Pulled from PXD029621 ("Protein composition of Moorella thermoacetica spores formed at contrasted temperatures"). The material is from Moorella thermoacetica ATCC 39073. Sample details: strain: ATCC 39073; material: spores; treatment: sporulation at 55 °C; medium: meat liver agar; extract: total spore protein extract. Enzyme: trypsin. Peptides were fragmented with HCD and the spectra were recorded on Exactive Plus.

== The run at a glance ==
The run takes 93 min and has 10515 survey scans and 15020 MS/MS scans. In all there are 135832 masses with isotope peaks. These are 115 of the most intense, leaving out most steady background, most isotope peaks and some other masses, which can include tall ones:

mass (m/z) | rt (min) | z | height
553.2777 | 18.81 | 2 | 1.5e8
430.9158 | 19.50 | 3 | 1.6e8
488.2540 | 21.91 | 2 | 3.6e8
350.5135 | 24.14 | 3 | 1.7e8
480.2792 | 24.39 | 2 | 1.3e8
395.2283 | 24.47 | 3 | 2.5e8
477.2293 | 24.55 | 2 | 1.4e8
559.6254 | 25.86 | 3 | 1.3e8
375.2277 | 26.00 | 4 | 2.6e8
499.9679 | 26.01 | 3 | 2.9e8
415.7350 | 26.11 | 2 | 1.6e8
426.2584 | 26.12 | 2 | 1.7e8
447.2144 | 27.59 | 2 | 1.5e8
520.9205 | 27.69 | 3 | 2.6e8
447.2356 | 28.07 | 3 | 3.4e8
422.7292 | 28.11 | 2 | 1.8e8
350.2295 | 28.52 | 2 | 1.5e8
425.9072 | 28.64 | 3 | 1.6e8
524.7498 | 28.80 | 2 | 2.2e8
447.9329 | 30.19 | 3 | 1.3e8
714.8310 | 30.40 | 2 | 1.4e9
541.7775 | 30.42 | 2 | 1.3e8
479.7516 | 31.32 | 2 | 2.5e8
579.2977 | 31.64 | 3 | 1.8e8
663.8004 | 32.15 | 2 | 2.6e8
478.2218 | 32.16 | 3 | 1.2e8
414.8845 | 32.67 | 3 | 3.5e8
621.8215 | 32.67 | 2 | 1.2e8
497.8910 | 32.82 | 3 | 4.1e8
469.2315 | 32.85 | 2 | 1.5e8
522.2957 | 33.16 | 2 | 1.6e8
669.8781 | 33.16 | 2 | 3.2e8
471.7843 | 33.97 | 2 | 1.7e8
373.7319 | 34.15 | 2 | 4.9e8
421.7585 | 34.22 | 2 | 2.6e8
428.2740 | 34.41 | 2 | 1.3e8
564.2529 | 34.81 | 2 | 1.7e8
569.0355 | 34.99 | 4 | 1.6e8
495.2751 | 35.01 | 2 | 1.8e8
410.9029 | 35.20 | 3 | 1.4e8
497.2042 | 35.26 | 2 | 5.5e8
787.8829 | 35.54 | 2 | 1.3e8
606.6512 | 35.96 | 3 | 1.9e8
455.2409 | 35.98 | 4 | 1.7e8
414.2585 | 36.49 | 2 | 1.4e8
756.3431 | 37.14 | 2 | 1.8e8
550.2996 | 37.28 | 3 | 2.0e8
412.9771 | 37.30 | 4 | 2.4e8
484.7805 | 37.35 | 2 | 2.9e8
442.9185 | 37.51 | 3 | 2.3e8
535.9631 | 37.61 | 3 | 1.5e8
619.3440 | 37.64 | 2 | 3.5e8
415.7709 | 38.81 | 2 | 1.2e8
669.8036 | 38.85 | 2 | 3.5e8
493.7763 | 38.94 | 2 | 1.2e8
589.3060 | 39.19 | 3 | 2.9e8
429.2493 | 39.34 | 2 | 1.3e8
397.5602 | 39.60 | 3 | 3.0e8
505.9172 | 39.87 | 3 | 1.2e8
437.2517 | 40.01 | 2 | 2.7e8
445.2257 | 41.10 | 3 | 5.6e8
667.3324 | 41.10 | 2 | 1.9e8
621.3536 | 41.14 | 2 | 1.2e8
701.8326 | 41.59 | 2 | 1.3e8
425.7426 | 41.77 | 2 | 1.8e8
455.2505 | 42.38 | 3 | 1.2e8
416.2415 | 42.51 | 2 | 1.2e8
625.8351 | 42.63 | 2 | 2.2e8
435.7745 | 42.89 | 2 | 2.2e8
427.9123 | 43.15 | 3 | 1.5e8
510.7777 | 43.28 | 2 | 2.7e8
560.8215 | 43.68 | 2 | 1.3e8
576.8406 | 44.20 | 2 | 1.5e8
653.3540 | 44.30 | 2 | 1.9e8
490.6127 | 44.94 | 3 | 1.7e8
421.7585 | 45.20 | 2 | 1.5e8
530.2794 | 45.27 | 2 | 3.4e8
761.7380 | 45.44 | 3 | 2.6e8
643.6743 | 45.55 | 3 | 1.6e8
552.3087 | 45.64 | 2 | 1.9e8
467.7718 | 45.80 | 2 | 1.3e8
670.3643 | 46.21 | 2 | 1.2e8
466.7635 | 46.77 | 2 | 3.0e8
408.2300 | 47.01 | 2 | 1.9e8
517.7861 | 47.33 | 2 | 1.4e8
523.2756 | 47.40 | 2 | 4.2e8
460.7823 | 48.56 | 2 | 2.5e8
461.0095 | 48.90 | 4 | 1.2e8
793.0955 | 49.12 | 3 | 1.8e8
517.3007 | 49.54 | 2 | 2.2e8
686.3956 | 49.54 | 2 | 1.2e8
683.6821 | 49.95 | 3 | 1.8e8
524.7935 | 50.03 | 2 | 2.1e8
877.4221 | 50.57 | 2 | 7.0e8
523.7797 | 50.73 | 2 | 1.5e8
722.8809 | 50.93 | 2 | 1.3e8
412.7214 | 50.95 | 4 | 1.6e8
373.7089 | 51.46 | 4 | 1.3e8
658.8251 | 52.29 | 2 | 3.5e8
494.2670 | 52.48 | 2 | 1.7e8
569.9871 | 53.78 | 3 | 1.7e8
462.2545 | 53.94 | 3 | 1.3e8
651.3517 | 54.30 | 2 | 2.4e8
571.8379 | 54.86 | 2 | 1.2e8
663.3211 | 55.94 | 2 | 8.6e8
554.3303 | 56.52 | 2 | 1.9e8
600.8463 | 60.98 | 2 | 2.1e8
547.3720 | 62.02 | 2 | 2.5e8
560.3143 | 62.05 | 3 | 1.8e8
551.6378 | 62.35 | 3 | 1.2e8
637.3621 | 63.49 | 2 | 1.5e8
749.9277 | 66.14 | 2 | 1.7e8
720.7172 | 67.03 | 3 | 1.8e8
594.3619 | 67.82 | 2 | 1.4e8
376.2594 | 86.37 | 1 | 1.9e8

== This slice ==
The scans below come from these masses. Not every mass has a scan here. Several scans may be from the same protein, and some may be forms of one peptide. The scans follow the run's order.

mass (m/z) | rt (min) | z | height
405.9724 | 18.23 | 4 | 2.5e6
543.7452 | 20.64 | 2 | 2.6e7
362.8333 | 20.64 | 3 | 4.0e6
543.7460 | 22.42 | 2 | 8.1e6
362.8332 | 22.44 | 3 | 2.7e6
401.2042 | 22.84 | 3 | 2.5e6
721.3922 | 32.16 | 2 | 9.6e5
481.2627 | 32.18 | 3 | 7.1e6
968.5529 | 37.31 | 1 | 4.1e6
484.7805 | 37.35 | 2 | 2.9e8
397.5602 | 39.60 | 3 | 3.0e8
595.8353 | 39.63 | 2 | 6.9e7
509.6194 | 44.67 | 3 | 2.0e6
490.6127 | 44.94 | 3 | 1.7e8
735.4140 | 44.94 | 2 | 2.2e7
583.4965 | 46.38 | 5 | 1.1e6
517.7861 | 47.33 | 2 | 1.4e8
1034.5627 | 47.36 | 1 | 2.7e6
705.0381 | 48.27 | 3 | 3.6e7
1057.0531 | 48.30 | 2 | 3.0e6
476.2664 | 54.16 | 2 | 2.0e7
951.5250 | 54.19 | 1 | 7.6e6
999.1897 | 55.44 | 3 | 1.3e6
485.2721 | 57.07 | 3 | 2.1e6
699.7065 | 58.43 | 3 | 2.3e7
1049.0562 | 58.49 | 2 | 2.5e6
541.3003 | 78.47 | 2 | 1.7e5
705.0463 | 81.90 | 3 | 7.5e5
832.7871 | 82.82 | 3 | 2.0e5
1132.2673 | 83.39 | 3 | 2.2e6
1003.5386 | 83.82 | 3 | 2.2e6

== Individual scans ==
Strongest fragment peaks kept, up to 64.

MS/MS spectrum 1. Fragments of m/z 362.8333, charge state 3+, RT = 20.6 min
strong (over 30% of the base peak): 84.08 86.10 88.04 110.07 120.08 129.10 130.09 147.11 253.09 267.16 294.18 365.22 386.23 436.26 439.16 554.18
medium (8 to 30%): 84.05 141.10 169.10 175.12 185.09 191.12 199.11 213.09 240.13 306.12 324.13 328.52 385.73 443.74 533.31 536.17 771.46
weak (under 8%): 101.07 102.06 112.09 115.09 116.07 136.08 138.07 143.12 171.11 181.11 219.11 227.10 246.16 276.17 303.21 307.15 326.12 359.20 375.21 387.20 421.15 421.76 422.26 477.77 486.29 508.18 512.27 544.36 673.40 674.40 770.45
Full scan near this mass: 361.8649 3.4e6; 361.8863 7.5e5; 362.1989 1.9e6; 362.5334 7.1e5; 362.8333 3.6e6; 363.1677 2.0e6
Peptide call: HDADDPAAFK [99%]
Fragment assignments: 84.08 -> K-NH3 immonium | 88.04 -> D immonium | 110.07 -> H immonium | 120.08 -> F immonium | 129.10 -> y1-H2O+ | 130.09 -> y1-NH3+ | 141.10 -> internal PA-CO | 147.11 -> y1+ | 169.10 -> internal PA | 185.09 -> internal DP-CO | 191.12 -> internal AF-CO | 213.09 -> internal DP | 219.11 -> internal AF | 240.13 -> internal PAA | 253.09 -> b2+ | 267.16 -> y5++ | 276.17 -> y2-H2O+ | 294.18 -> y2+ | 306.12 -> b3-H2O+ | 324.13 -> b3+ | 326.12 -> b6++ | 365.22 -> y3+ | 387.20 -> internal PAAF | 421.15 -> b4-H2O+ | 436.26 -> y4+ | 439.16 -> b4+ | 533.31 -> y5+ | 536.17 -> b5-H2O+ | 554.18 -> b5+

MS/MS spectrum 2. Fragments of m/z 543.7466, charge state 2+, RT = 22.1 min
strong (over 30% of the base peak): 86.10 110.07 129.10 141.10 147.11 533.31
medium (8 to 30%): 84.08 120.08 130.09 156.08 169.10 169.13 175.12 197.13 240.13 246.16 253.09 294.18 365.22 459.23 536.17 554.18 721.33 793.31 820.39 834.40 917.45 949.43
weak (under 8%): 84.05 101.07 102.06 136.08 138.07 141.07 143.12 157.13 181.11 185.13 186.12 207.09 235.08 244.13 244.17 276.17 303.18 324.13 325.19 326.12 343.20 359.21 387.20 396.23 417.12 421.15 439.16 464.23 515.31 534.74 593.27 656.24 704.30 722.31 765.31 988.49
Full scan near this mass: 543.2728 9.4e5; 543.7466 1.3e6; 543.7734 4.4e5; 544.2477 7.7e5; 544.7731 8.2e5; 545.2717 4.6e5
The same neutral mass as scan 1, at another charge, but 2 min later. Shared peaks include that scan's b3+, b4+, b5+, b6++, y1+, y2+, y3+ and y5+.
Peptide call: HDADDPAAFK [99%]
Fragment assignments: 84.08 -> K-NH3 immonium | 110.07 -> H immonium | 120.08 -> F immonium | 129.10 -> y1-H2O+ | 130.09 -> y1-NH3+ | 141.10 -> internal PA-CO | 147.11 -> y1+ | 169.10 -> internal PA | 235.08 -> b2-H2O+ | 240.13 -> internal PAA | 253.09 -> b2+ | 276.17 -> y2-H2O+ | 294.18 -> y2+ | 324.13 -> b3+ | 326.12 -> b6++ | 365.22 -> y3+ | 387.20 -> internal PAAF | 417.12 -> internal DADD | 421.15 -> b4-H2O+ | 439.16 -> b4+ | 533.31 -> y5+ | 534.74 -> parent-H2O++ | 536.17 -> b5-H2O+ | 554.18 -> b5+ | 793.31 -> b8+ | 834.40 -> y8+ | 949.43 -> y9+

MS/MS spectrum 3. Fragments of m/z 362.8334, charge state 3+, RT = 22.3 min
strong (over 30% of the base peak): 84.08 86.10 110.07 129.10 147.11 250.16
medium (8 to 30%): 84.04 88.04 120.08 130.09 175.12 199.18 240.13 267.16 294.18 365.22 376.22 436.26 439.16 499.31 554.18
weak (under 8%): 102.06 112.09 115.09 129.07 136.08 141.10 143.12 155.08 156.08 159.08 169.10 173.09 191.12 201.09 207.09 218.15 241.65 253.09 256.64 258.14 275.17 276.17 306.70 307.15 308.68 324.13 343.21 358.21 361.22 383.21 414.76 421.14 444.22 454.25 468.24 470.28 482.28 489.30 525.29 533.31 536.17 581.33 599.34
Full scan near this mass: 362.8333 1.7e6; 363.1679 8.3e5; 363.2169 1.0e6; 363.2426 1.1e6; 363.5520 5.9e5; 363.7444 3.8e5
The same neutral mass as scan 2, at another charge and at about the same time. Recurring here: scan 2's b2+, b3+, b4+, b5+, y1+, y2+, y3+ and y5+.
Peptide call: HDADDPAAFK [99%]
Fragment assignments: 84.08 -> K-NH3 immonium | 88.04 -> D immonium | 110.07 -> H immonium | 120.08 -> F immonium | 129.10 -> y1-H2O+ | 130.09 -> y1-NH3+ | 147.11 -> y1+ | 240.13 -> internal PAA | 253.09 -> b2+ | 267.16 -> y5++ | 276.17 -> y2-H2O+ | 294.18 -> y2+ | 324.13 -> b3+ | 365.22 -> y3+ | 421.14 -> b4-H2O+ | 436.26 -> y4+ | 439.16 -> b4+ | 533.31 -> y5+ | 536.17 -> b5-H2O+ | 554.18 -> b5+
Further peaks fit a co-eluting peptide: EKEVLITGAK, 3+, precursor 363.22. Ions: 218.15 -> y2+ | 258.14 -> b2+ | 275.17 -> y3+ | 376.22 -> y4+ | 489.30 -> y5+ | 599.34 -> b5+

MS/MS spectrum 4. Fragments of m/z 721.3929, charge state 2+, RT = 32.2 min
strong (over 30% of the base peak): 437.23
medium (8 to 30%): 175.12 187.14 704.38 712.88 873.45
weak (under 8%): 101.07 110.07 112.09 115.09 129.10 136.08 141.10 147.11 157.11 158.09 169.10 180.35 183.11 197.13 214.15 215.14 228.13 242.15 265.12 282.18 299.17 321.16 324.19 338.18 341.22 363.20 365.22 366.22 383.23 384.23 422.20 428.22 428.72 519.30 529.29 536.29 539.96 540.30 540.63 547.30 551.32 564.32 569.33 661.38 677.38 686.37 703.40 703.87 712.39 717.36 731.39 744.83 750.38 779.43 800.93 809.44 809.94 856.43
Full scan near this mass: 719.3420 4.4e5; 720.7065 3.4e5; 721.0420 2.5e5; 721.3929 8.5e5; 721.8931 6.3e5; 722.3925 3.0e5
Peptide call: QLVLDPGARETSR [90%]
Fragment assignments: 101.07 -> a1+ | 112.09 -> R-NH3 immonium | 157.11 -> y1-H2O+ | 158.09 -> y1-NH3+ | 175.12 -> y1+ | 214.15 -> a2+ | 242.15 -> b2+ | 324.19 -> b3-NH3+ | 341.22 -> b3+ | 363.20 -> y3+ | 428.22 -> y8-H2O++ | 428.72 -> y8-NH3++ | 437.23 -> y8++ | 540.30 -> b10++ | 551.32 -> b5-H2O+ | 569.33 -> b5+ | 712.39 -> parent-H2O++ | 712.88 -> parent-NH3++ | 856.43 -> y8-NH3+ | 873.45 -> y8+

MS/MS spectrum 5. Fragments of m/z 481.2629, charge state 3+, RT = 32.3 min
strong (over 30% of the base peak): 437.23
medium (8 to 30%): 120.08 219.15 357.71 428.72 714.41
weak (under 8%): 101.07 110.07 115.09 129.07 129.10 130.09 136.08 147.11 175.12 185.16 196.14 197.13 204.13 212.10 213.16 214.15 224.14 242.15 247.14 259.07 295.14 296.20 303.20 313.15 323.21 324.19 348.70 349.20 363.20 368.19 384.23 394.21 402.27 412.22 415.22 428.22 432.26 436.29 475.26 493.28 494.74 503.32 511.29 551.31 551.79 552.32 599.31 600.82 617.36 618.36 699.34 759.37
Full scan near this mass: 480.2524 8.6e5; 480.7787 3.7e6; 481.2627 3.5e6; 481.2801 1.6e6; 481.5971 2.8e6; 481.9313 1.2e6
Same neutral mass as scan 4, at another charge and at about the same time. The peaks in common include that scan's b2+, y1+, y3+ and y8++.
Peptide call: QLVLDPGARETSR [90%]
Fragment assignments: 101.07 -> a1+ | 129.07 -> internal GA | 175.12 -> y1+ | 185.16 -> internal LV-CO | 213.16 -> internal LV | 214.15 -> a2+ | 224.14 -> b2-H2O+ | 242.15 -> b2+ | 323.21 -> b3-H2O+ | 324.19 -> b3-NH3+ | 363.20 -> y3+ | 428.22 -> y8-H2O++ | 428.72 -> y8-NH3++ | 436.29 -> b4-H2O+ | 437.23 -> y8++ | 475.26 -> parent-H2O+++ | 494.74 -> y9++ | 600.82 -> y11++ | 759.37 -> y7-NH3+
Further peaks fit a co-eluting peptide: FVPNTVVGK, 2+, precursor 480.78. Ions: 147.11 -> y1+ | 204.13 -> y2+ | 247.14 -> b2+ | 303.20 -> y3+ | 402.27 -> y4+ | 503.32 -> y5+ | 617.36 -> y6+ | 714.41 -> y7+

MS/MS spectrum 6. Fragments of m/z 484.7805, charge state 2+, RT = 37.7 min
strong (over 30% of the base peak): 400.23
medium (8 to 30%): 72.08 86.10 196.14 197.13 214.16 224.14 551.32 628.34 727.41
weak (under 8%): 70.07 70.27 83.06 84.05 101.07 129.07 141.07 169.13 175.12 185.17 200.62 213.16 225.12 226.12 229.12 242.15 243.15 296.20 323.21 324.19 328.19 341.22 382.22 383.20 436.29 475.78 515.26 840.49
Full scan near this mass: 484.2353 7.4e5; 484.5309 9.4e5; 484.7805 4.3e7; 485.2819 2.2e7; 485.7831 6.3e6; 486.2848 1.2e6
Relative to scan 5, the neutral mass is about 473.22 Da lighter. Shared peaks include that scan's b2+ and y1+. Shifted by that mass, divided by the ion's charge: scan 5's y8++ to 200.62 (y4++ here).
Peptide call: QLVLDPGAR [99%]
Fragment assignments: 70.07 -> P immonium | 72.08 -> V immonium | 84.05 -> Q-NH3 immonium | 86.10 -> L/I immonium | 101.07 -> a1+ | 129.07 -> internal GA | 175.12 -> y1+ | 185.17 -> internal LV-CO | 200.62 -> y4++ | 213.16 -> internal LV | 214.16 -> a2+ | 224.14 -> b2-H2O+ | 225.12 -> b2-NH3+ | 226.12 -> internal PGA | 229.12 -> internal LD | 242.15 -> b2+ | 323.21 -> b3-H2O+ | 324.19 -> b3-NH3+ | 328.19 -> internal VLD | 341.22 -> b3+ | 382.22 -> y4-H2O+ | 383.20 -> y4-NH3+ | 400.23 -> y4+ | 436.29 -> b4-H2O+ | 475.78 -> parent-H2O++ | 515.26 -> y5+ | 551.32 -> b5-H2O+ | 628.34 -> y6+ | 727.41 -> y7+ | 840.49 -> y8+

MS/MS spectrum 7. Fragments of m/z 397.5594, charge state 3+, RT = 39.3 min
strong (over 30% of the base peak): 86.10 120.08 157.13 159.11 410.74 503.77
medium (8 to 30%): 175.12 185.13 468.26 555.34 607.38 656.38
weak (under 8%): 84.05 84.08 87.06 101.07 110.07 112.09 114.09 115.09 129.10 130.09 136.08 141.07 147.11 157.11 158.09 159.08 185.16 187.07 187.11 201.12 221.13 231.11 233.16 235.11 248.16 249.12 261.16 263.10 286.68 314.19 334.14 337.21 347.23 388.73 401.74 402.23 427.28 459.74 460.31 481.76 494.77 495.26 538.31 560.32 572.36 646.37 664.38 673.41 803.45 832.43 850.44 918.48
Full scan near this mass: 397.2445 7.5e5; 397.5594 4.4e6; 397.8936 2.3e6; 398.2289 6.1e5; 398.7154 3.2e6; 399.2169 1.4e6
Peptide call: AIADFTQIRR [99%]
Fragment assignments: 84.05 -> Q-NH3 immonium | 86.10 -> L/I immonium | 101.07 -> Q immonium | 112.09 -> R-NH3 immonium | 120.08 -> F immonium | 157.11 -> y1-H2O+ | 157.13 -> a2+ | 158.09 -> y1-NH3+ | 159.08 -> internal AD-CO | 175.12 -> y1+ | 185.13 -> b2+ | 187.07 -> internal AD | 221.13 -> internal FT-CO | 231.11 -> internal FT-H2O | 235.11 -> internal DF-CO | 249.12 -> internal FT | 263.10 -> internal DF | 286.68 -> y4++ | 314.19 -> y2-NH3+ | 334.14 -> internal ADF | 337.21 -> y5++ | 401.74 -> y6-H2O++ | 402.23 -> y6-NH3++ | 410.74 -> y6++ | 427.28 -> y3-NH3+ | 459.74 -> y7-NH3++ | 468.26 -> y7++ | 494.77 -> y8-H2O++ | 495.26 -> y8-NH3++ | 503.77 -> y8++ | 555.34 -> y4-NH3+ | 560.32 -> y9++ | 572.36 -> y4+ | 656.38 -> y5-NH3+ | 673.41 -> y5+ | 803.45 -> y6-NH3+ | 918.48 -> y7-NH3+

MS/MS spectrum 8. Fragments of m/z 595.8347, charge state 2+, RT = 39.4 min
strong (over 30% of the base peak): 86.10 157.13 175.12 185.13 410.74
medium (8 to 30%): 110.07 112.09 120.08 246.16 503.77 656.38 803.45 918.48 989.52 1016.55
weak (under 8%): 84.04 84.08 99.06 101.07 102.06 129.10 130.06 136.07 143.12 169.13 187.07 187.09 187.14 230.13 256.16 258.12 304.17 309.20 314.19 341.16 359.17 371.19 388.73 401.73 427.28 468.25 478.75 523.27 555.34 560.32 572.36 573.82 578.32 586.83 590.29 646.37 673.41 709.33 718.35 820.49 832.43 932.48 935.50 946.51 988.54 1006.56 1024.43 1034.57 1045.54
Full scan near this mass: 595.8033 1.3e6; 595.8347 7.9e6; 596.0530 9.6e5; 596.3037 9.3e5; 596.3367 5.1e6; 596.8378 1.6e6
The same neutral mass as scan 7, in a different charge state and at about the same time. The peaks in common include that scan's b2+, y1+, y4+, y5+, y6++, y7++, y8++ and y9++.
Peptide call: AIADFTQIRR [99%]
Fragment assignments: 84.04 -> Q-NH3 immonium | 86.10 -> L/I immonium | 101.07 -> Q immonium | 112.09 -> R-NH3 immonium | 120.08 -> F immonium | 157.13 -> a2+ | 175.12 -> y1+ | 185.13 -> b2+ | 187.07 -> internal AD | 256.16 -> b3+ | 314.19 -> y2-NH3+ | 371.19 -> b4+ | 401.73 -> y6-H2O++ | 410.74 -> y6++ | 427.28 -> y3-NH3+ | 468.25 -> y7++ | 503.77 -> y8++ | 555.34 -> y4-NH3+ | 560.32 -> y9++ | 572.36 -> y4+ | 586.83 -> parent-H2O++ | 656.38 -> y5-NH3+ | 673.41 -> y5+ | 803.45 -> y6-NH3+ | 918.48 -> y7-NH3+ | 935.50 -> y7+ | 989.52 -> y8-NH3+ | 1016.55 -> b9+

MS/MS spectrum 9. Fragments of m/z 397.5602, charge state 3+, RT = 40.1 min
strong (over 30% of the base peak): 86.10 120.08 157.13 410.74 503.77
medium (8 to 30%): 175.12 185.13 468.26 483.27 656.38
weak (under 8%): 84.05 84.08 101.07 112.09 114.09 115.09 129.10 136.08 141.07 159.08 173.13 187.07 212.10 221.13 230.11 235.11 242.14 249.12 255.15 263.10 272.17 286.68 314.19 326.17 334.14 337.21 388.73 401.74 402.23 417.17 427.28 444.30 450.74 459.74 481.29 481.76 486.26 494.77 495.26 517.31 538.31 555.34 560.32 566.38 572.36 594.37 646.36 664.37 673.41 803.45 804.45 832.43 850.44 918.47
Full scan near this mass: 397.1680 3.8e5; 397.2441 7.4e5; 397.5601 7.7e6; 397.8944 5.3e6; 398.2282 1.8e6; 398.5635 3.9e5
The same precursor as scan 7. Shared peaks include that scan's y4+, y4++, y5+, y5++, y6++, y7++, y8++ and y9++.
Peptide call: AIADFTQIRR [99%]
Fragment assignments: 84.05 -> Q-NH3 immonium | 86.10 -> L/I immonium | 101.07 -> Q immonium | 112.09 -> R-NH3 immonium | 120.08 -> F immonium | 157.13 -> a2+ | 159.08 -> internal AD-CO | 175.12 -> y1+ | 185.13 -> b2+ | 187.07 -> internal AD | 212.10 -> internal TQ-H2O | 221.13 -> internal FT-CO | 230.11 -> internal TQ | 235.11 -> internal DF-CO | 249.12 -> internal FT | 263.10 -> internal DF | 286.68 -> y4++ | 314.19 -> y2-NH3+ | 334.14 -> internal ADF | 337.21 -> y5++ | 401.74 -> y6-H2O++ | 402.23 -> y6-NH3++ | 410.74 -> y6++ | 427.28 -> y3-NH3+ | 444.30 -> y3+ | 459.74 -> y7-NH3++ | 468.26 -> y7++ | 494.77 -> y8-H2O++ | 495.26 -> y8-NH3++ | 503.77 -> y8++ | 555.34 -> y4-NH3+ | 560.32 -> y9++ | 572.36 -> y4+ | 656.38 -> y5-NH3+ | 673.41 -> y5+ | 803.45 -> y6-NH3+ | 918.47 -> y7-NH3+

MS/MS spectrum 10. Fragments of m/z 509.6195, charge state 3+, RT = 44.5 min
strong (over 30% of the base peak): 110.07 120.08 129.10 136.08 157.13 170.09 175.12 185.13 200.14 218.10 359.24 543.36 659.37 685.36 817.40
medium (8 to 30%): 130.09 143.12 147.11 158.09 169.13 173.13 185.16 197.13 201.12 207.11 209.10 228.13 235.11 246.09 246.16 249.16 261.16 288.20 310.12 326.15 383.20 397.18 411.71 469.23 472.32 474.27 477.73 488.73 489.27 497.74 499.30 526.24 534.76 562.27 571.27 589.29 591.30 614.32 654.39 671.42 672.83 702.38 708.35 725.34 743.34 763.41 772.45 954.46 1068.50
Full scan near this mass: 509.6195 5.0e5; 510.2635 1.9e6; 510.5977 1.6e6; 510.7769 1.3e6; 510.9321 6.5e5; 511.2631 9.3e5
Peptide call: VGQH(cam)YTIQAIAIR [65%]
Fragment assignments: 110.07 -> H immonium | 129.10 -> a2+ | 136.08 -> Y immonium | 158.09 -> y1-NH3+ | 175.12 -> y1+ | 288.20 -> y2+ | 359.24 -> y3+ | 472.32 -> y4+ | 543.36 -> y5+ | 654.39 -> y6-NH3+ | 671.42 -> y6+ | 725.34 -> b6-H2O+ | 743.34 -> b6+

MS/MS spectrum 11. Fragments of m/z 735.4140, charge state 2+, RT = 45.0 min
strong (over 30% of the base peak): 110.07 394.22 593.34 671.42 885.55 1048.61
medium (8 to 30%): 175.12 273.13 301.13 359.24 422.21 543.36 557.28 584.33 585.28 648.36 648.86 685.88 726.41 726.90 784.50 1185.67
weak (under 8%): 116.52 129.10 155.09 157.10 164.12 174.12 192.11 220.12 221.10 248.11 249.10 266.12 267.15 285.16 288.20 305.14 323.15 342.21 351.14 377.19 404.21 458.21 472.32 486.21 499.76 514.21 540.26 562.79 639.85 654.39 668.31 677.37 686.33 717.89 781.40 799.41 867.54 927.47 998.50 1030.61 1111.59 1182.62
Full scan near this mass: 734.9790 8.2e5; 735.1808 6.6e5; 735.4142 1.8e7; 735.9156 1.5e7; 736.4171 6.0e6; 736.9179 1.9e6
Peptide call: VGQHYTIQAIAIR [99%]
Fragment assignments: 110.07 -> H immonium | 129.10 -> a2+ | 157.10 -> b2+ | 175.12 -> y1+ | 266.12 -> internal QH | 267.15 -> b3-H2O+ | 273.13 -> internal HY-CO | 285.16 -> b3+ | 288.20 -> y2+ | 301.13 -> internal HY | 323.15 -> internal GQH | 342.21 -> y3-NH3+ | 359.24 -> y3+ | 394.22 -> a4+ | 404.21 -> b4-H2O+ | 422.21 -> b4+ | 472.32 -> y4+ | 486.21 -> internal GQHY | 499.76 -> b9++ | 543.36 -> y5+ | 557.28 -> a5+ | 584.33 -> y10-H2O++ | 585.28 -> b5+ | 593.34 -> y10++ | 639.85 -> b12-NH3++ | 648.36 -> b12++ | 648.86 -> y11-NH3++ | 654.39 -> y6-NH3+ | 668.31 -> b6-H2O+ | 671.42 -> y6+ | 677.37 -> y12-NH3++ | 685.88 -> y12++ | 686.33 -> b6+ | 726.41 -> parent-H2O++ | 726.90 -> parent-NH3++ | 781.40 -> b7-H2O+ | 784.50 -> y7+ | 799.41 -> b7+ | 867.54 -> y8-H2O+ | 885.55 -> y8+ | 927.47 -> b8+ | 998.50 -> b9+ | 1030.61 -> y9-H2O+ | 1048.61 -> y9+ | 1111.59 -> b10+ | 1182.62 -> b11+ | 1185.67 -> y10+

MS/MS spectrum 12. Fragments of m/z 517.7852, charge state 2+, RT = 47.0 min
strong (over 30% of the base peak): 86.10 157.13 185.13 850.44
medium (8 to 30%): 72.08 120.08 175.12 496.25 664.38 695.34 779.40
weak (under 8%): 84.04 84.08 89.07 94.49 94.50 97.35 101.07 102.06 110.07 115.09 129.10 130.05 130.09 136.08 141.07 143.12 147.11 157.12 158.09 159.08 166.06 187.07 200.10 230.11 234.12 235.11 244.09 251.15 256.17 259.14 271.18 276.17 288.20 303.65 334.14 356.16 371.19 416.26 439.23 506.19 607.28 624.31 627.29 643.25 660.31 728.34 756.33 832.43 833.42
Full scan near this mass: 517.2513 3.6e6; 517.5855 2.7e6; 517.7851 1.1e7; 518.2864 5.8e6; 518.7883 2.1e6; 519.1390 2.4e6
Compared with scan 8, this peptide measures about 156.10 Da lighter. The peaks in common include scan 8's b2+, b3+, b4+ and y1+. Moved by the same mass: scan 8's y4+ to 416.26 (y3+ here), y7+ to 779.40 (y6+ here).
Peptide call: AIADFTQIR [99%]
Fragment assignments: 84.04 -> Q-NH3 immonium | 86.10 -> L/I immonium | 101.07 -> Q immonium | 120.08 -> F immonium | 157.13 -> a2+ | 158.09 -> y1-NH3+ | 159.08 -> internal AD-CO | 175.12 -> y1+ | 185.13 -> b2+ | 187.07 -> internal AD | 230.11 -> internal TQ | 256.17 -> b3+ | 271.18 -> y2-NH3+ | 288.20 -> y2+ | 334.14 -> internal ADF | 371.19 -> b4+ | 416.26 -> y3+ | 664.38 -> y5+ | 779.40 -> y6+ | 832.43 -> y7-H2O+ | 833.42 -> y7-NH3+ | 850.44 -> y7+

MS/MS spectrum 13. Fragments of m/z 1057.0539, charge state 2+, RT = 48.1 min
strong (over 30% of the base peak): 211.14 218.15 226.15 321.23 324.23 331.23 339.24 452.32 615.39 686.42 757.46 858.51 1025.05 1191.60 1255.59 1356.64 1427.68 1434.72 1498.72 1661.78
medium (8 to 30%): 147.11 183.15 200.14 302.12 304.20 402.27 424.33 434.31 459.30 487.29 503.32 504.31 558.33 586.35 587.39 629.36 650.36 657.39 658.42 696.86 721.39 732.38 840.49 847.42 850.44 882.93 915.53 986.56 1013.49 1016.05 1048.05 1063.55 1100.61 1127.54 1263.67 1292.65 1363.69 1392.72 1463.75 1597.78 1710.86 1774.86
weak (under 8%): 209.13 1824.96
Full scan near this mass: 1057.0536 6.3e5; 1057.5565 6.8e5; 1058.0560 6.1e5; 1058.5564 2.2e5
Peptide call: KPLLYAATGANYEAM(ox)TALAK [99%]
Fragment assignments: 147.11 -> y1+ | 183.15 -> internal PL-CO | 200.14 -> y2-H2O+ | 209.13 -> b2-NH3+ | 211.14 -> internal PL | 218.15 -> y2+ | 226.15 -> b2+ | 321.23 -> b3-H2O+ | 324.23 -> internal PLL | 331.23 -> y3+ | 339.24 -> b3+ | 402.27 -> y4+ | 424.33 -> a4+ | 434.31 -> b4-H2O+ | 452.32 -> b4+ | 487.29 -> internal PLLY | 503.32 -> y5+ | 558.33 -> internal PLLYA | 586.35 -> y6-CH4SO+ | 587.39 -> a5+ | 615.39 -> b5+ | 629.36 -> internal PLLYAA | 650.36 -> y6+ | 657.39 -> y7-CH4SO+ | 686.42 -> b6+ | 696.86 -> b13++ | 721.39 -> y7+ | 732.38 -> b14++ | 757.46 -> b7+ | 840.49 -> b8-H2O+ | 847.42 -> b16-H2O++ | 850.44 -> y8+ | 858.51 -> b8+ | 882.93 -> b17-H2O++ | 915.53 -> b9+ | 986.56 -> b10+ | 1013.49 -> y9+ | 1025.05 -> parent-CH4SO++ | 1048.05 -> parent-H2O++ | 1063.55 -> y10-CH4SO+ | 1100.61 -> b11+ | 1127.54 -> y10+ | 1191.60 -> y12-CH4SO+ | 1255.59 -> y12+ | 1263.67 -> b12+ | 1292.65 -> y13-CH4SO+ | 1356.64 -> y13+ | 1363.69 -> y14-CH4SO+ | 1392.72 -> b13+ | 1427.68 -> y14+ | 1434.72 -> y15-CH4SO+ | 1463.75 -> b14+ | 1498.72 -> y15+ | 1597.78 -> y16-CH4SO+ | 1661.78 -> y16+ | 1710.86 -> y17-CH4SO+ | 1774.86 -> y17+

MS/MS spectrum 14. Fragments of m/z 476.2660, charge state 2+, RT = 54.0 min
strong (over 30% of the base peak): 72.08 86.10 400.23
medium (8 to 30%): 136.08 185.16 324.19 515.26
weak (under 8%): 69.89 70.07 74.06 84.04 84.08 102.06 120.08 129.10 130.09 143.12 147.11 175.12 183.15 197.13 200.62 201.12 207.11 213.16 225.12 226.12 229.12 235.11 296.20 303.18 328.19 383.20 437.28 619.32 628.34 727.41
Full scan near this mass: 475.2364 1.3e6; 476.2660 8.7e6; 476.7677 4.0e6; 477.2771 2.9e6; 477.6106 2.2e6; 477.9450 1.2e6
Against scan 6, this peptide measures about 17.03 Da lighter. Shared peaks include that scan's y1+, y4+, y4++, y5+, y6+ and y7+. Moved by the same mass: that scan's b2+ to 225.12, b3+ to 324.19.
Peptide call: (pyro)-QLVLDPGAR [99%]
Fragment assignments: 70.07 -> P immonium | 72.08 -> V immonium | 84.04 -> a1+ | 86.10 -> L/I immonium | 175.12 -> y1+ | 185.16 -> internal LV-CO | 197.13 -> a2+ | 200.62 -> y4++ | 201.12 -> internal LD-CO | 207.11 -> b2-H2O+ | 213.16 -> internal LV | 225.12 -> b2+ | 226.12 -> internal PGA | 229.12 -> internal LD | 296.20 -> a3+ | 303.18 -> y3+ | 324.19 -> b3+ | 328.19 -> internal VLD | 383.20 -> y4-NH3+ | 400.23 -> y4+ | 437.28 -> b4+ | 515.26 -> y5+ | 628.34 -> y6+ | 727.41 -> y7+

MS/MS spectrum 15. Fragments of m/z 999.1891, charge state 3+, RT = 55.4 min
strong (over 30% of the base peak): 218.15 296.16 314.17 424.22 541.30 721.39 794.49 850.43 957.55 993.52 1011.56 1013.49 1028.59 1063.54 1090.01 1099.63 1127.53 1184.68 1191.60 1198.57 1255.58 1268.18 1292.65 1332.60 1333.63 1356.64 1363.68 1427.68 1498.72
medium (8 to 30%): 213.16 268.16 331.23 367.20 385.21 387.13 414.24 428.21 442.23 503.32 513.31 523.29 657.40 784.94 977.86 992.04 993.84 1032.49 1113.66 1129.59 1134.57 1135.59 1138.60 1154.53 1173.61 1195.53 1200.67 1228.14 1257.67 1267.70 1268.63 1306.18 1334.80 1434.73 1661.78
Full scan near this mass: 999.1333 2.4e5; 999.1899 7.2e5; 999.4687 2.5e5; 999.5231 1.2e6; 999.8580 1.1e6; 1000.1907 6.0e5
Against scan 13, the neutral mass is about 882.45 Da heavier. The peaks in common include that scan's y8+, y9+, y10+, y12+, y13+, y14+, y15+ and y16+. Moved by the same mass, divided by the ion's charge: that scan's b14++ to 1173.61 (b23++ here).
Peptide call: EALAGVADRKPLLYAATGANYEAM(ox)TALAK [99%]
Fragment assignments: 218.15 -> y2+ | 296.16 -> b3-H2O+ | 314.17 -> b3+ | 331.23 -> y3+ | 367.20 -> b4-H2O+ | 385.21 -> b4+ | 414.24 -> a5+ | 424.22 -> b5-H2O+ | 442.23 -> b5+ | 503.32 -> y5+ | 523.29 -> b6-H2O+ | 541.30 -> b6+ | 657.40 -> y7-CH4SO+ | 721.39 -> y7+ | 784.94 -> b15++ | 850.43 -> y8+ | 977.86 -> parent-CH4SO+++ | 992.04 -> b20++ | 993.52 -> parent-NH3+++ | 1011.56 -> b10+ | 1013.49 -> y9+ | 1063.54 -> y10-CH4SO+ | 1127.53 -> y10+ | 1134.57 -> y11-CH4SO+ | 1173.61 -> b23++ | 1191.60 -> y12-CH4SO+ | 1198.57 -> y11+ | 1228.14 -> y23++ | 1255.58 -> y12+ | 1292.65 -> y13-CH4SO+ | 1306.18 -> y25++ | 1356.64 -> y13+ | 1363.68 -> y14-CH4SO+ | 1427.68 -> y14+ | 1434.73 -> y15-CH4SO+ | 1498.72 -> y15+ | 1661.78 -> y16+

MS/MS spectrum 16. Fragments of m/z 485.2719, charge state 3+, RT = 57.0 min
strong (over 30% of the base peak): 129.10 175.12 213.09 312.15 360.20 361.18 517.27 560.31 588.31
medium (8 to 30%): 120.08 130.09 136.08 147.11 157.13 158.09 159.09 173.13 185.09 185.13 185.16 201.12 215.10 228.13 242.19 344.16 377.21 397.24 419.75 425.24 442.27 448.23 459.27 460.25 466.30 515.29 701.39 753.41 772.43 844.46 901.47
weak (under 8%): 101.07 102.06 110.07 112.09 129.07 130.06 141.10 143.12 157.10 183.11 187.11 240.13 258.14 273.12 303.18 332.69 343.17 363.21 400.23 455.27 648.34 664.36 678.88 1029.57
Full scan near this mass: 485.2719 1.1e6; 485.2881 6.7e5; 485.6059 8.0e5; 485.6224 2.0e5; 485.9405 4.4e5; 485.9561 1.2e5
Peptide call: PDVLKEALAGVADR [99%]
Fragment assignments: 101.07 -> internal AG-CO | 102.06 -> E immonium | 112.09 -> R-NH3 immonium | 129.07 -> internal AG | 129.10 -> internal GV-CO | 157.10 -> internal GV | 157.13 -> internal AL-CO | 158.09 -> y1-NH3+ | 175.12 -> y1+ | 185.09 -> a2+ | 185.13 -> internal AL | 187.11 -> internal DV-CO | 213.09 -> b2+ | 215.10 -> internal DV | 228.13 -> internal AGV | 240.13 -> internal KE-H2O | 242.19 -> internal LK | 258.14 -> internal KE | 273.12 -> y2-NH3+ | 312.15 -> b3+ | 332.69 -> b6-H2O++ | 343.17 -> y3-H2O+ | 344.16 -> y3-NH3+ | 361.18 -> y3+ | 377.21 -> b7++ | 397.24 -> a4+ | 425.24 -> b4+ | 442.27 -> internal LKEA | 460.25 -> y4+ | 515.29 -> y10++ | 517.27 -> y5+ | 588.31 -> y6+ | 664.36 -> b6-H2O+ | 678.88 -> y13++ | 701.39 -> y7+ | 753.41 -> b7+ | 772.43 -> y8+ | 901.47 -> y9+ | 1029.57 -> y10+

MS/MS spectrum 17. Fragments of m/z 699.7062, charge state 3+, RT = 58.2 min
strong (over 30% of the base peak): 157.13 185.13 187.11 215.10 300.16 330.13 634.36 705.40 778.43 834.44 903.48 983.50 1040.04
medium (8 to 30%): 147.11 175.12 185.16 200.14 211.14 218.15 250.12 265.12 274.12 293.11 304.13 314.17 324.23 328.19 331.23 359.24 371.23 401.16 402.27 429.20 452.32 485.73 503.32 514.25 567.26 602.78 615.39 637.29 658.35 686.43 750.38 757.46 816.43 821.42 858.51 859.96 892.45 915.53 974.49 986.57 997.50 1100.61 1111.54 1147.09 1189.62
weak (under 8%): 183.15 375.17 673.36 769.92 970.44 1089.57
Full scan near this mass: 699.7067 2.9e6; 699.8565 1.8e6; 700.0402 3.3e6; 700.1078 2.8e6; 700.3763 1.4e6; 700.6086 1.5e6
Compared with scan 13, this peptide measures about 16.00 Da lighter. Shared peaks include scan 13's b9+, b10+, b11+, y1+, y2+, y3+, y4+ and y5+. Shifted by that mass: scan 13's y6+ to 634.36, y7+ to 705.40, y8+ to 834.44, y9+ to 997.50, y10+ to 1111.54.
Peptide call: KPLLYAATGANYEAMTALAK [99%]
Fragment assignments: 147.11 -> y1+ | 200.14 -> y2-H2O+ | 218.15 -> y2+ | 304.13 -> internal AMT | 324.23 -> internal PLL | 331.23 -> y3+ | 375.17 -> internal AMTA | 402.27 -> y4+ | 452.32 -> b4+ | 503.32 -> y5+ | 615.39 -> b5+ | 634.36 -> y6+ | 686.43 -> b6+ | 705.40 -> y7+ | 757.46 -> b7+ | 816.43 -> y8-H2O+ | 834.44 -> y8+ | 858.51 -> b8+ | 915.53 -> b9+ | 986.57 -> b10+ | 997.50 -> y9+ | 1100.61 -> b11+ | 1111.54 -> y10+

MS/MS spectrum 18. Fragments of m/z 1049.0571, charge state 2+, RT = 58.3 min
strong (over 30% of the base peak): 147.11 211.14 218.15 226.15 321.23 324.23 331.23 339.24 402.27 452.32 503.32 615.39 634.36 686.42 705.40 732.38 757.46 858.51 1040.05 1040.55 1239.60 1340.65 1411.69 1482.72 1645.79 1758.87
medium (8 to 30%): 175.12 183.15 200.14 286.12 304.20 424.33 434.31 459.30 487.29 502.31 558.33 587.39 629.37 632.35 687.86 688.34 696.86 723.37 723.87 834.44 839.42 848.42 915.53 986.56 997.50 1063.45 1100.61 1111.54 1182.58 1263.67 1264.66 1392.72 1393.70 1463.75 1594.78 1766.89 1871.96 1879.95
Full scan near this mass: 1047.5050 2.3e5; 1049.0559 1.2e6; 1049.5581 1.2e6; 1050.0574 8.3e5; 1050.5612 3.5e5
The same neutral mass as scan 17, at another charge and at about the same time. Shared peaks include scan 17's y3+, y4+, y5+, y6+, y7+, y8+, y9+ and y10+.
Peptide call: KPLLYAATGANYEAMTALAK [99%]
Fragment assignments: 147.11 -> y1+ | 183.15 -> internal PL-CO | 200.14 -> y2-H2O+ | 211.14 -> internal PL | 218.15 -> y2+ | 226.15 -> b2+ | 321.23 -> b3-H2O+ | 324.23 -> internal PLL | 331.23 -> y3+ | 339.24 -> b3+ | 402.27 -> y4+ | 424.33 -> a4+ | 434.31 -> b4-H2O+ | 452.32 -> b4+ | 487.29 -> internal PLLY | 503.32 -> y5+ | 558.33 -> internal PLLYA | 587.39 -> a5+ | 615.39 -> b5+ | 629.37 -> internal PLLYAA | 634.36 -> y6+ | 686.42 -> b6+ | 687.86 -> b13-H2O++ | 688.34 -> b13-NH3++ | 696.86 -> b13++ | 705.40 -> y7+ | 723.37 -> b14-H2O++ | 723.87 -> b14-NH3++ | 732.38 -> b14++ | 757.46 -> b7+ | 834.44 -> y8+ | 839.42 -> b16-H2O++ | 848.42 -> b16++ | 858.51 -> b8+ | 915.53 -> b9+ | 986.56 -> b10+ | 997.50 -> y9+ | 1040.05 -> parent-H2O++ | 1040.55 -> parent-NH3++ | 1100.61 -> b11+ | 1111.54 -> y10+ | 1182.58 -> y11+ | 1239.60 -> y12+ | 1263.67 -> b12+ | 1340.65 -> y13+ | 1392.72 -> b13+ | 1411.69 -> y14+ | 1463.75 -> b14+ | 1482.72 -> y15+ | 1594.78 -> b15+ | 1645.79 -> y16+ | 1758.87 -> y17+ | 1871.96 -> y18+ | 1879.95 -> b18+

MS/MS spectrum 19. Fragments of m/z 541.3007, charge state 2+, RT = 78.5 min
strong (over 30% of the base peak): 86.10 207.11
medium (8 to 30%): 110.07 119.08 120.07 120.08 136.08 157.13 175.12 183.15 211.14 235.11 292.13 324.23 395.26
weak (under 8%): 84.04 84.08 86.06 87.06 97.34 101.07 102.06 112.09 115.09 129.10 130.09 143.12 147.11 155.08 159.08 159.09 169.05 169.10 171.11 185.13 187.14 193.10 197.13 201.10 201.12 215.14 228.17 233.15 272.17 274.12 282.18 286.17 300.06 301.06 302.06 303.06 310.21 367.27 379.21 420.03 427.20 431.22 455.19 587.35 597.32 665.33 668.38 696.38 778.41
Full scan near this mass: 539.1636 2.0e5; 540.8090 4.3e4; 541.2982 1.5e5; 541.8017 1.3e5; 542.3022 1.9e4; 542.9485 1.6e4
Peptide call: SFGYPIIALT [99%]
Fragment assignments: 86.10 -> L/I immonium | 102.06 -> y1-H2O+ | 120.07 -> y1+ | 120.08 -> F immonium | 136.08 -> Y immonium | 157.13 -> internal IA-CO | 183.15 -> internal PI-CO | 185.13 -> internal IA | 207.11 -> a2+ | 211.14 -> internal PI | 215.14 -> y2-H2O+ | 233.15 -> y2+ | 235.11 -> b2+ | 274.12 -> b3-H2O+ | 286.17 -> y3-H2O+ | 292.13 -> b3+ | 324.23 -> internal PII | 395.26 -> internal PIIA | 427.20 -> a4+ | 431.22 -> internal GYPI | 455.19 -> b4+ | 665.33 -> b6+ | 778.41 -> b7+

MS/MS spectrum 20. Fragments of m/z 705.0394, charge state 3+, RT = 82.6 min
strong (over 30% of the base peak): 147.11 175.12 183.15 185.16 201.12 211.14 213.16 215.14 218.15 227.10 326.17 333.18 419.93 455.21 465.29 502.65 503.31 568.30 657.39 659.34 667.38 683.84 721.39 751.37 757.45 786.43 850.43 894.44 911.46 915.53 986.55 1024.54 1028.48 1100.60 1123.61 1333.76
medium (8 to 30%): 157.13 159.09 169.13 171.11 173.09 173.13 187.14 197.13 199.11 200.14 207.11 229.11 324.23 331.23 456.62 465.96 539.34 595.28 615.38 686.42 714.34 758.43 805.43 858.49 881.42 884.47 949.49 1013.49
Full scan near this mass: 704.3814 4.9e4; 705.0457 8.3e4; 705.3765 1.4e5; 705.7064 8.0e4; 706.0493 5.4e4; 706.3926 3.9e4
The same neutral mass as scan 13, in a different charge state, but 34 min later. The peaks in common include that scan's b11+, y1+, y2+, y3+, y5+, y7+, y8+ and y9+.
Peptide call: KPLLYAATGANYEAM(ox)TALAK [99%]
Fragment assignments: 147.11 -> y1+ | 200.14 -> y2-H2O+ | 201.12 -> y2-NH3+ | 218.15 -> y2+ | 324.23 -> internal PLL | 331.23 -> y3+ | 503.31 -> y5+ | 615.38 -> b5+ | 657.39 -> y7-CH4SO+ | 686.42 -> b6+ | 714.34 -> y14++ | 721.39 -> y7+ | 757.45 -> b7+ | 786.43 -> y8-CH4SO+ | 850.43 -> y8+ | 858.49 -> b8+ | 915.53 -> b9+ | 949.49 -> y9-CH4SO+ | 986.55 -> b10+ | 1013.49 -> y9+ | 1100.60 -> b11+

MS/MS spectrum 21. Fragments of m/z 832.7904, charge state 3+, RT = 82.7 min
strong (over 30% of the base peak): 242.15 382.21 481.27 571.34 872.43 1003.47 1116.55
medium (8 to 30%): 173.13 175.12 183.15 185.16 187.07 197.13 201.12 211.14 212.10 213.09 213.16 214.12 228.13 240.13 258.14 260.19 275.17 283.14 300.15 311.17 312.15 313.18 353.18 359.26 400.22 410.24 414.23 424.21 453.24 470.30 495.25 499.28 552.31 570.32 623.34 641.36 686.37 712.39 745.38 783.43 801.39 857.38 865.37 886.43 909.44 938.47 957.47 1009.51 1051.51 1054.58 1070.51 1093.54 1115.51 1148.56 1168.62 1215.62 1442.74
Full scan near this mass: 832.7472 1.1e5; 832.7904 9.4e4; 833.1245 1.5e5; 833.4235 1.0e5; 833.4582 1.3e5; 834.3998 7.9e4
Peptide call: AAVASVAAATQLNLVLMADDPDVLK [90%]
Fragment assignments: 185.16 -> internal LV-CO | 187.07 -> internal AD | 213.09 -> internal DP | 213.16 -> internal LV | 214.12 -> internal AAA | 228.13 -> internal LN | 240.13 -> internal VAS-H2O | 242.15 -> b3+ | 258.14 -> internal VAS | 260.19 -> y2+ | 313.18 -> b4+ | 359.26 -> y3+ | 382.21 -> b5-H2O+ | 400.22 -> b5+ | 414.23 -> internal ATQL | 481.27 -> b6-H2O+ | 499.28 -> b6+ | 552.31 -> b7-H2O+ | 570.32 -> b7+ | 571.34 -> y5+ | 623.34 -> b8-H2O+ | 641.36 -> b8+ | 686.37 -> y6+ | 712.39 -> b9+ | 801.39 -> y7+ | 872.43 -> y8+ | 1003.47 -> y9+ | 1054.58 -> b12+ | 1116.55 -> y10+ | 1168.62 -> b13+ | 1215.62 -> y11+ | 1442.74 -> y13+

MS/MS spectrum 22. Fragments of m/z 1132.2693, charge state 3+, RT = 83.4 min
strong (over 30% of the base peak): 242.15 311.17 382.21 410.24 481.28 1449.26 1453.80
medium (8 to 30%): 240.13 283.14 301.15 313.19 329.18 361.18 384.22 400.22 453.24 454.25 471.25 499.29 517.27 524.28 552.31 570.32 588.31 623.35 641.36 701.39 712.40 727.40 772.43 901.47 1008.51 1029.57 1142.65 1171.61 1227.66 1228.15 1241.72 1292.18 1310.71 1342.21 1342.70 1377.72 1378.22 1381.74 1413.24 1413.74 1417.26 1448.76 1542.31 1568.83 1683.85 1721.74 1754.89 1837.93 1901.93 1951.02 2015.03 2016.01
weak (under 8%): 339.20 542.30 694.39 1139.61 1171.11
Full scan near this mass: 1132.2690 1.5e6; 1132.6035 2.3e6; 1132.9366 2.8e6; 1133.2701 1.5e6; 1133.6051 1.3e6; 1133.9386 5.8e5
Against scan 21, this peptide measures about 898.44 Da heavier. Recurring here: that scan's b3+, b4+, b5+, b6+, b7+, b8+ and b9+. Moved by the same mass: scan 21's y9+ to 1901.93 (y18+ here).
Peptide call: AAVASVAAATQLNLVLM(ox)ADDPDVLKEALAGVADR [99%]
Fragment assignments: 242.15 -> b3+ | 283.14 -> internal ATQ-H2O | 301.15 -> internal ATQ | 311.17 -> internal KEA-H2O | 313.19 -> b4+ | 329.18 -> internal KEA | 361.18 -> y3+ | 382.21 -> b5-H2O+ | 400.22 -> b5+ | 481.28 -> b6-H2O+ | 499.29 -> b6+ | 517.27 -> y5+ | 552.31 -> b7-H2O+ | 570.32 -> b7+ | 588.31 -> y6+ | 623.35 -> b8-H2O+ | 641.36 -> b8+ | 694.39 -> b9-H2O+ | 701.39 -> y7+ | 712.40 -> b9+ | 727.40 -> y14++ | 772.43 -> y8+ | 901.47 -> y9+ | 1029.57 -> y10+ | 1142.65 -> y11+ | 1171.11 -> y22++ | 1171.61 -> y22++ isotope | 1227.66 -> y23++ | 1228.15 -> y23++ isotope | 1241.72 -> y12+ | 1342.21 -> y25++ | 1342.70 -> y25++ isotope | 1377.72 -> y26++ | 1378.22 -> y26++ isotope | 1413.24 -> y27++ | 1413.74 -> y27++ isotope | 1448.76 -> y28++ | 1449.26 -> y28++ isotope | 1453.80 -> y14+ | 1568.83 -> y15+ | 1683.85 -> y16+ | 1754.89 -> y17+ | 1837.93 -> y18-CH4SO+ | 1901.93 -> y18+ | 1951.02 -> y19-CH4SO+

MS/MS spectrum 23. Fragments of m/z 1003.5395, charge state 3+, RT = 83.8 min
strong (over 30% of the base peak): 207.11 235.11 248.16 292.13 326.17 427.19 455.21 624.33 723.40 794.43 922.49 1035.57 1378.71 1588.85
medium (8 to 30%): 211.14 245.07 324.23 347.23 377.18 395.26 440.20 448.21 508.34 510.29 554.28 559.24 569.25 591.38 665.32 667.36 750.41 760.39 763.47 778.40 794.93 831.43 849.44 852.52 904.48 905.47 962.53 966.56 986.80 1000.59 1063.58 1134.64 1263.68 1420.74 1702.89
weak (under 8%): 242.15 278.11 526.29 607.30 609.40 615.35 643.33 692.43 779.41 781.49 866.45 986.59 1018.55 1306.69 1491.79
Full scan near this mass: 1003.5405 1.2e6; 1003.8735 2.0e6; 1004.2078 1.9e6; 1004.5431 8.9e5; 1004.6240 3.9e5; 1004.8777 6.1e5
Against scan 19, this peptide measures about 1927.01 Da heavier. The peaks in common include that scan's b2+, b3+, b6+ and b7+.
Peptide call: SFGYPIIALTTAANPLDEVLQAVNYVTK [99%]
Fragment assignments: 207.11 -> a2+ | 211.14 -> internal PI | 235.11 -> b2+ | 242.15 -> internal LQ | 245.07 -> internal DE | 248.16 -> y2+ | 278.11 -> internal NY | 292.13 -> b3+ | 324.23 -> internal PII | 326.17 -> internal PLD | 347.23 -> y3+ | 377.18 -> internal VNY | 395.26 -> internal PIIA | 448.21 -> internal AVNY | 455.21 -> internal PLDE | 508.34 -> internal PIIAL | 510.29 -> y4+ | 554.28 -> internal PLDEV | 607.30 -> y5-NH3+ | 624.33 -> y5+ | 665.32 -> b6+ | 667.36 -> internal PLDEVL | 723.40 -> y6+ | 750.41 -> a7+ | 778.40 -> b7+ | 794.43 -> y7+ | 794.93 -> y14++ | 831.43 -> b8-H2O+ | 849.44 -> b8+ | 904.48 -> y8-H2O+ | 905.47 -> y8-NH3+ | 922.49 -> y8+ | 962.53 -> b9+ | 1018.55 -> y9-NH3+ | 1035.57 -> y9+ | 1063.58 -> b10+ | 1134.64 -> y10+ | 1263.68 -> y11+ | 1306.69 -> b13+ | 1378.71 -> y12+ | 1420.74 -> b14+ | 1491.79 -> y13+ | 1588.85 -> y14+ | 1702.89 -> y15+

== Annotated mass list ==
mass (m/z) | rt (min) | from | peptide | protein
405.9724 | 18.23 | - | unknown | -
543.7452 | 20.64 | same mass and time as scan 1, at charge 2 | HDADDPAAFK | acsC
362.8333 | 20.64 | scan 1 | HDADDPAAFK | acsC
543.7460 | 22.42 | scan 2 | HDADDPAAFK | acsC
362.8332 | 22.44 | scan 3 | HDADDPAAFK | acsC
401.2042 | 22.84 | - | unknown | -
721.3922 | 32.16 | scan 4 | QLVLDPGARETSR | acsC
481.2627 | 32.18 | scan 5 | QLVLDPGARETSR | acsC
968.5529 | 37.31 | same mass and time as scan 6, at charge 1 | QLVLDPGAR | acsC
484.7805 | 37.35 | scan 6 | QLVLDPGAR | acsC
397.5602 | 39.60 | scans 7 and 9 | AIADFTQIRR | acsC
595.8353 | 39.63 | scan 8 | AIADFTQIRR | acsC
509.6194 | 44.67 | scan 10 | VGQH(cam)YTIQAIAIR (uncertain) | acsC, if the peptide is right
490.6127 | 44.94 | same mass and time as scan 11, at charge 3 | VGQHYTIQAIAIR | acsC
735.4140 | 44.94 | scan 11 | VGQHYTIQAIAIR | acsC
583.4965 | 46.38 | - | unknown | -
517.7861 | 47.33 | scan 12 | AIADFTQIR | acsC
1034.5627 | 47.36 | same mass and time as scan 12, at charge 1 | AIADFTQIR | acsC
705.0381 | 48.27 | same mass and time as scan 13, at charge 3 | KPLLYAATGANYEAM(ox)TALAK | acsC
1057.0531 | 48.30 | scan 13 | KPLLYAATGANYEAM(ox)TALAK | acsC
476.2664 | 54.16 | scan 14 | (pyro)-QLVLDPGAR | acsC
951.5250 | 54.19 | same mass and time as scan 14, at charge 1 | (pyro)-QLVLDPGAR | acsC
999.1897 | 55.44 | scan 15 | EALAGVADRKPLLYAATGANYEAM(ox)TALAK | acsC
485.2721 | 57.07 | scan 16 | PDVLKEALAGVADR | acsC
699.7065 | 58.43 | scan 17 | KPLLYAATGANYEAMTALAK | acsC
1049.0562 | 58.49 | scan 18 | KPLLYAATGANYEAMTALAK | acsC
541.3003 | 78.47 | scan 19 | SFGYPIIALT | acsC
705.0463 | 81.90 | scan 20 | KPLLYAATGANYEAM(ox)TALAK | acsC
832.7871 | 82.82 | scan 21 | AAVASVAAATQLNLVLMADDPDVLK | acsC
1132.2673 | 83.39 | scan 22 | AAVASVAAATQLNLVLM(ox)ADDPDVLKEALAGVADR | acsC
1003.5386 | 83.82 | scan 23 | SFGYPIIALTTAANPLDEVLQAVNYVTK | acsC

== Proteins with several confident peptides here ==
- Scans 1, 2, 3, 4, 5, 6, 7, 8, 9, 11, 12, 13, 14, 15, 16, 17, 18, 19, 20, 21, 22 and 23: 13 peptides of Corrinoid/iron-sulfur protein large subunit (acsC, Q07340). These scans cover residues 122-198, 228-250 and 259-286 of its 446 residues. Scan 10 may belong here too.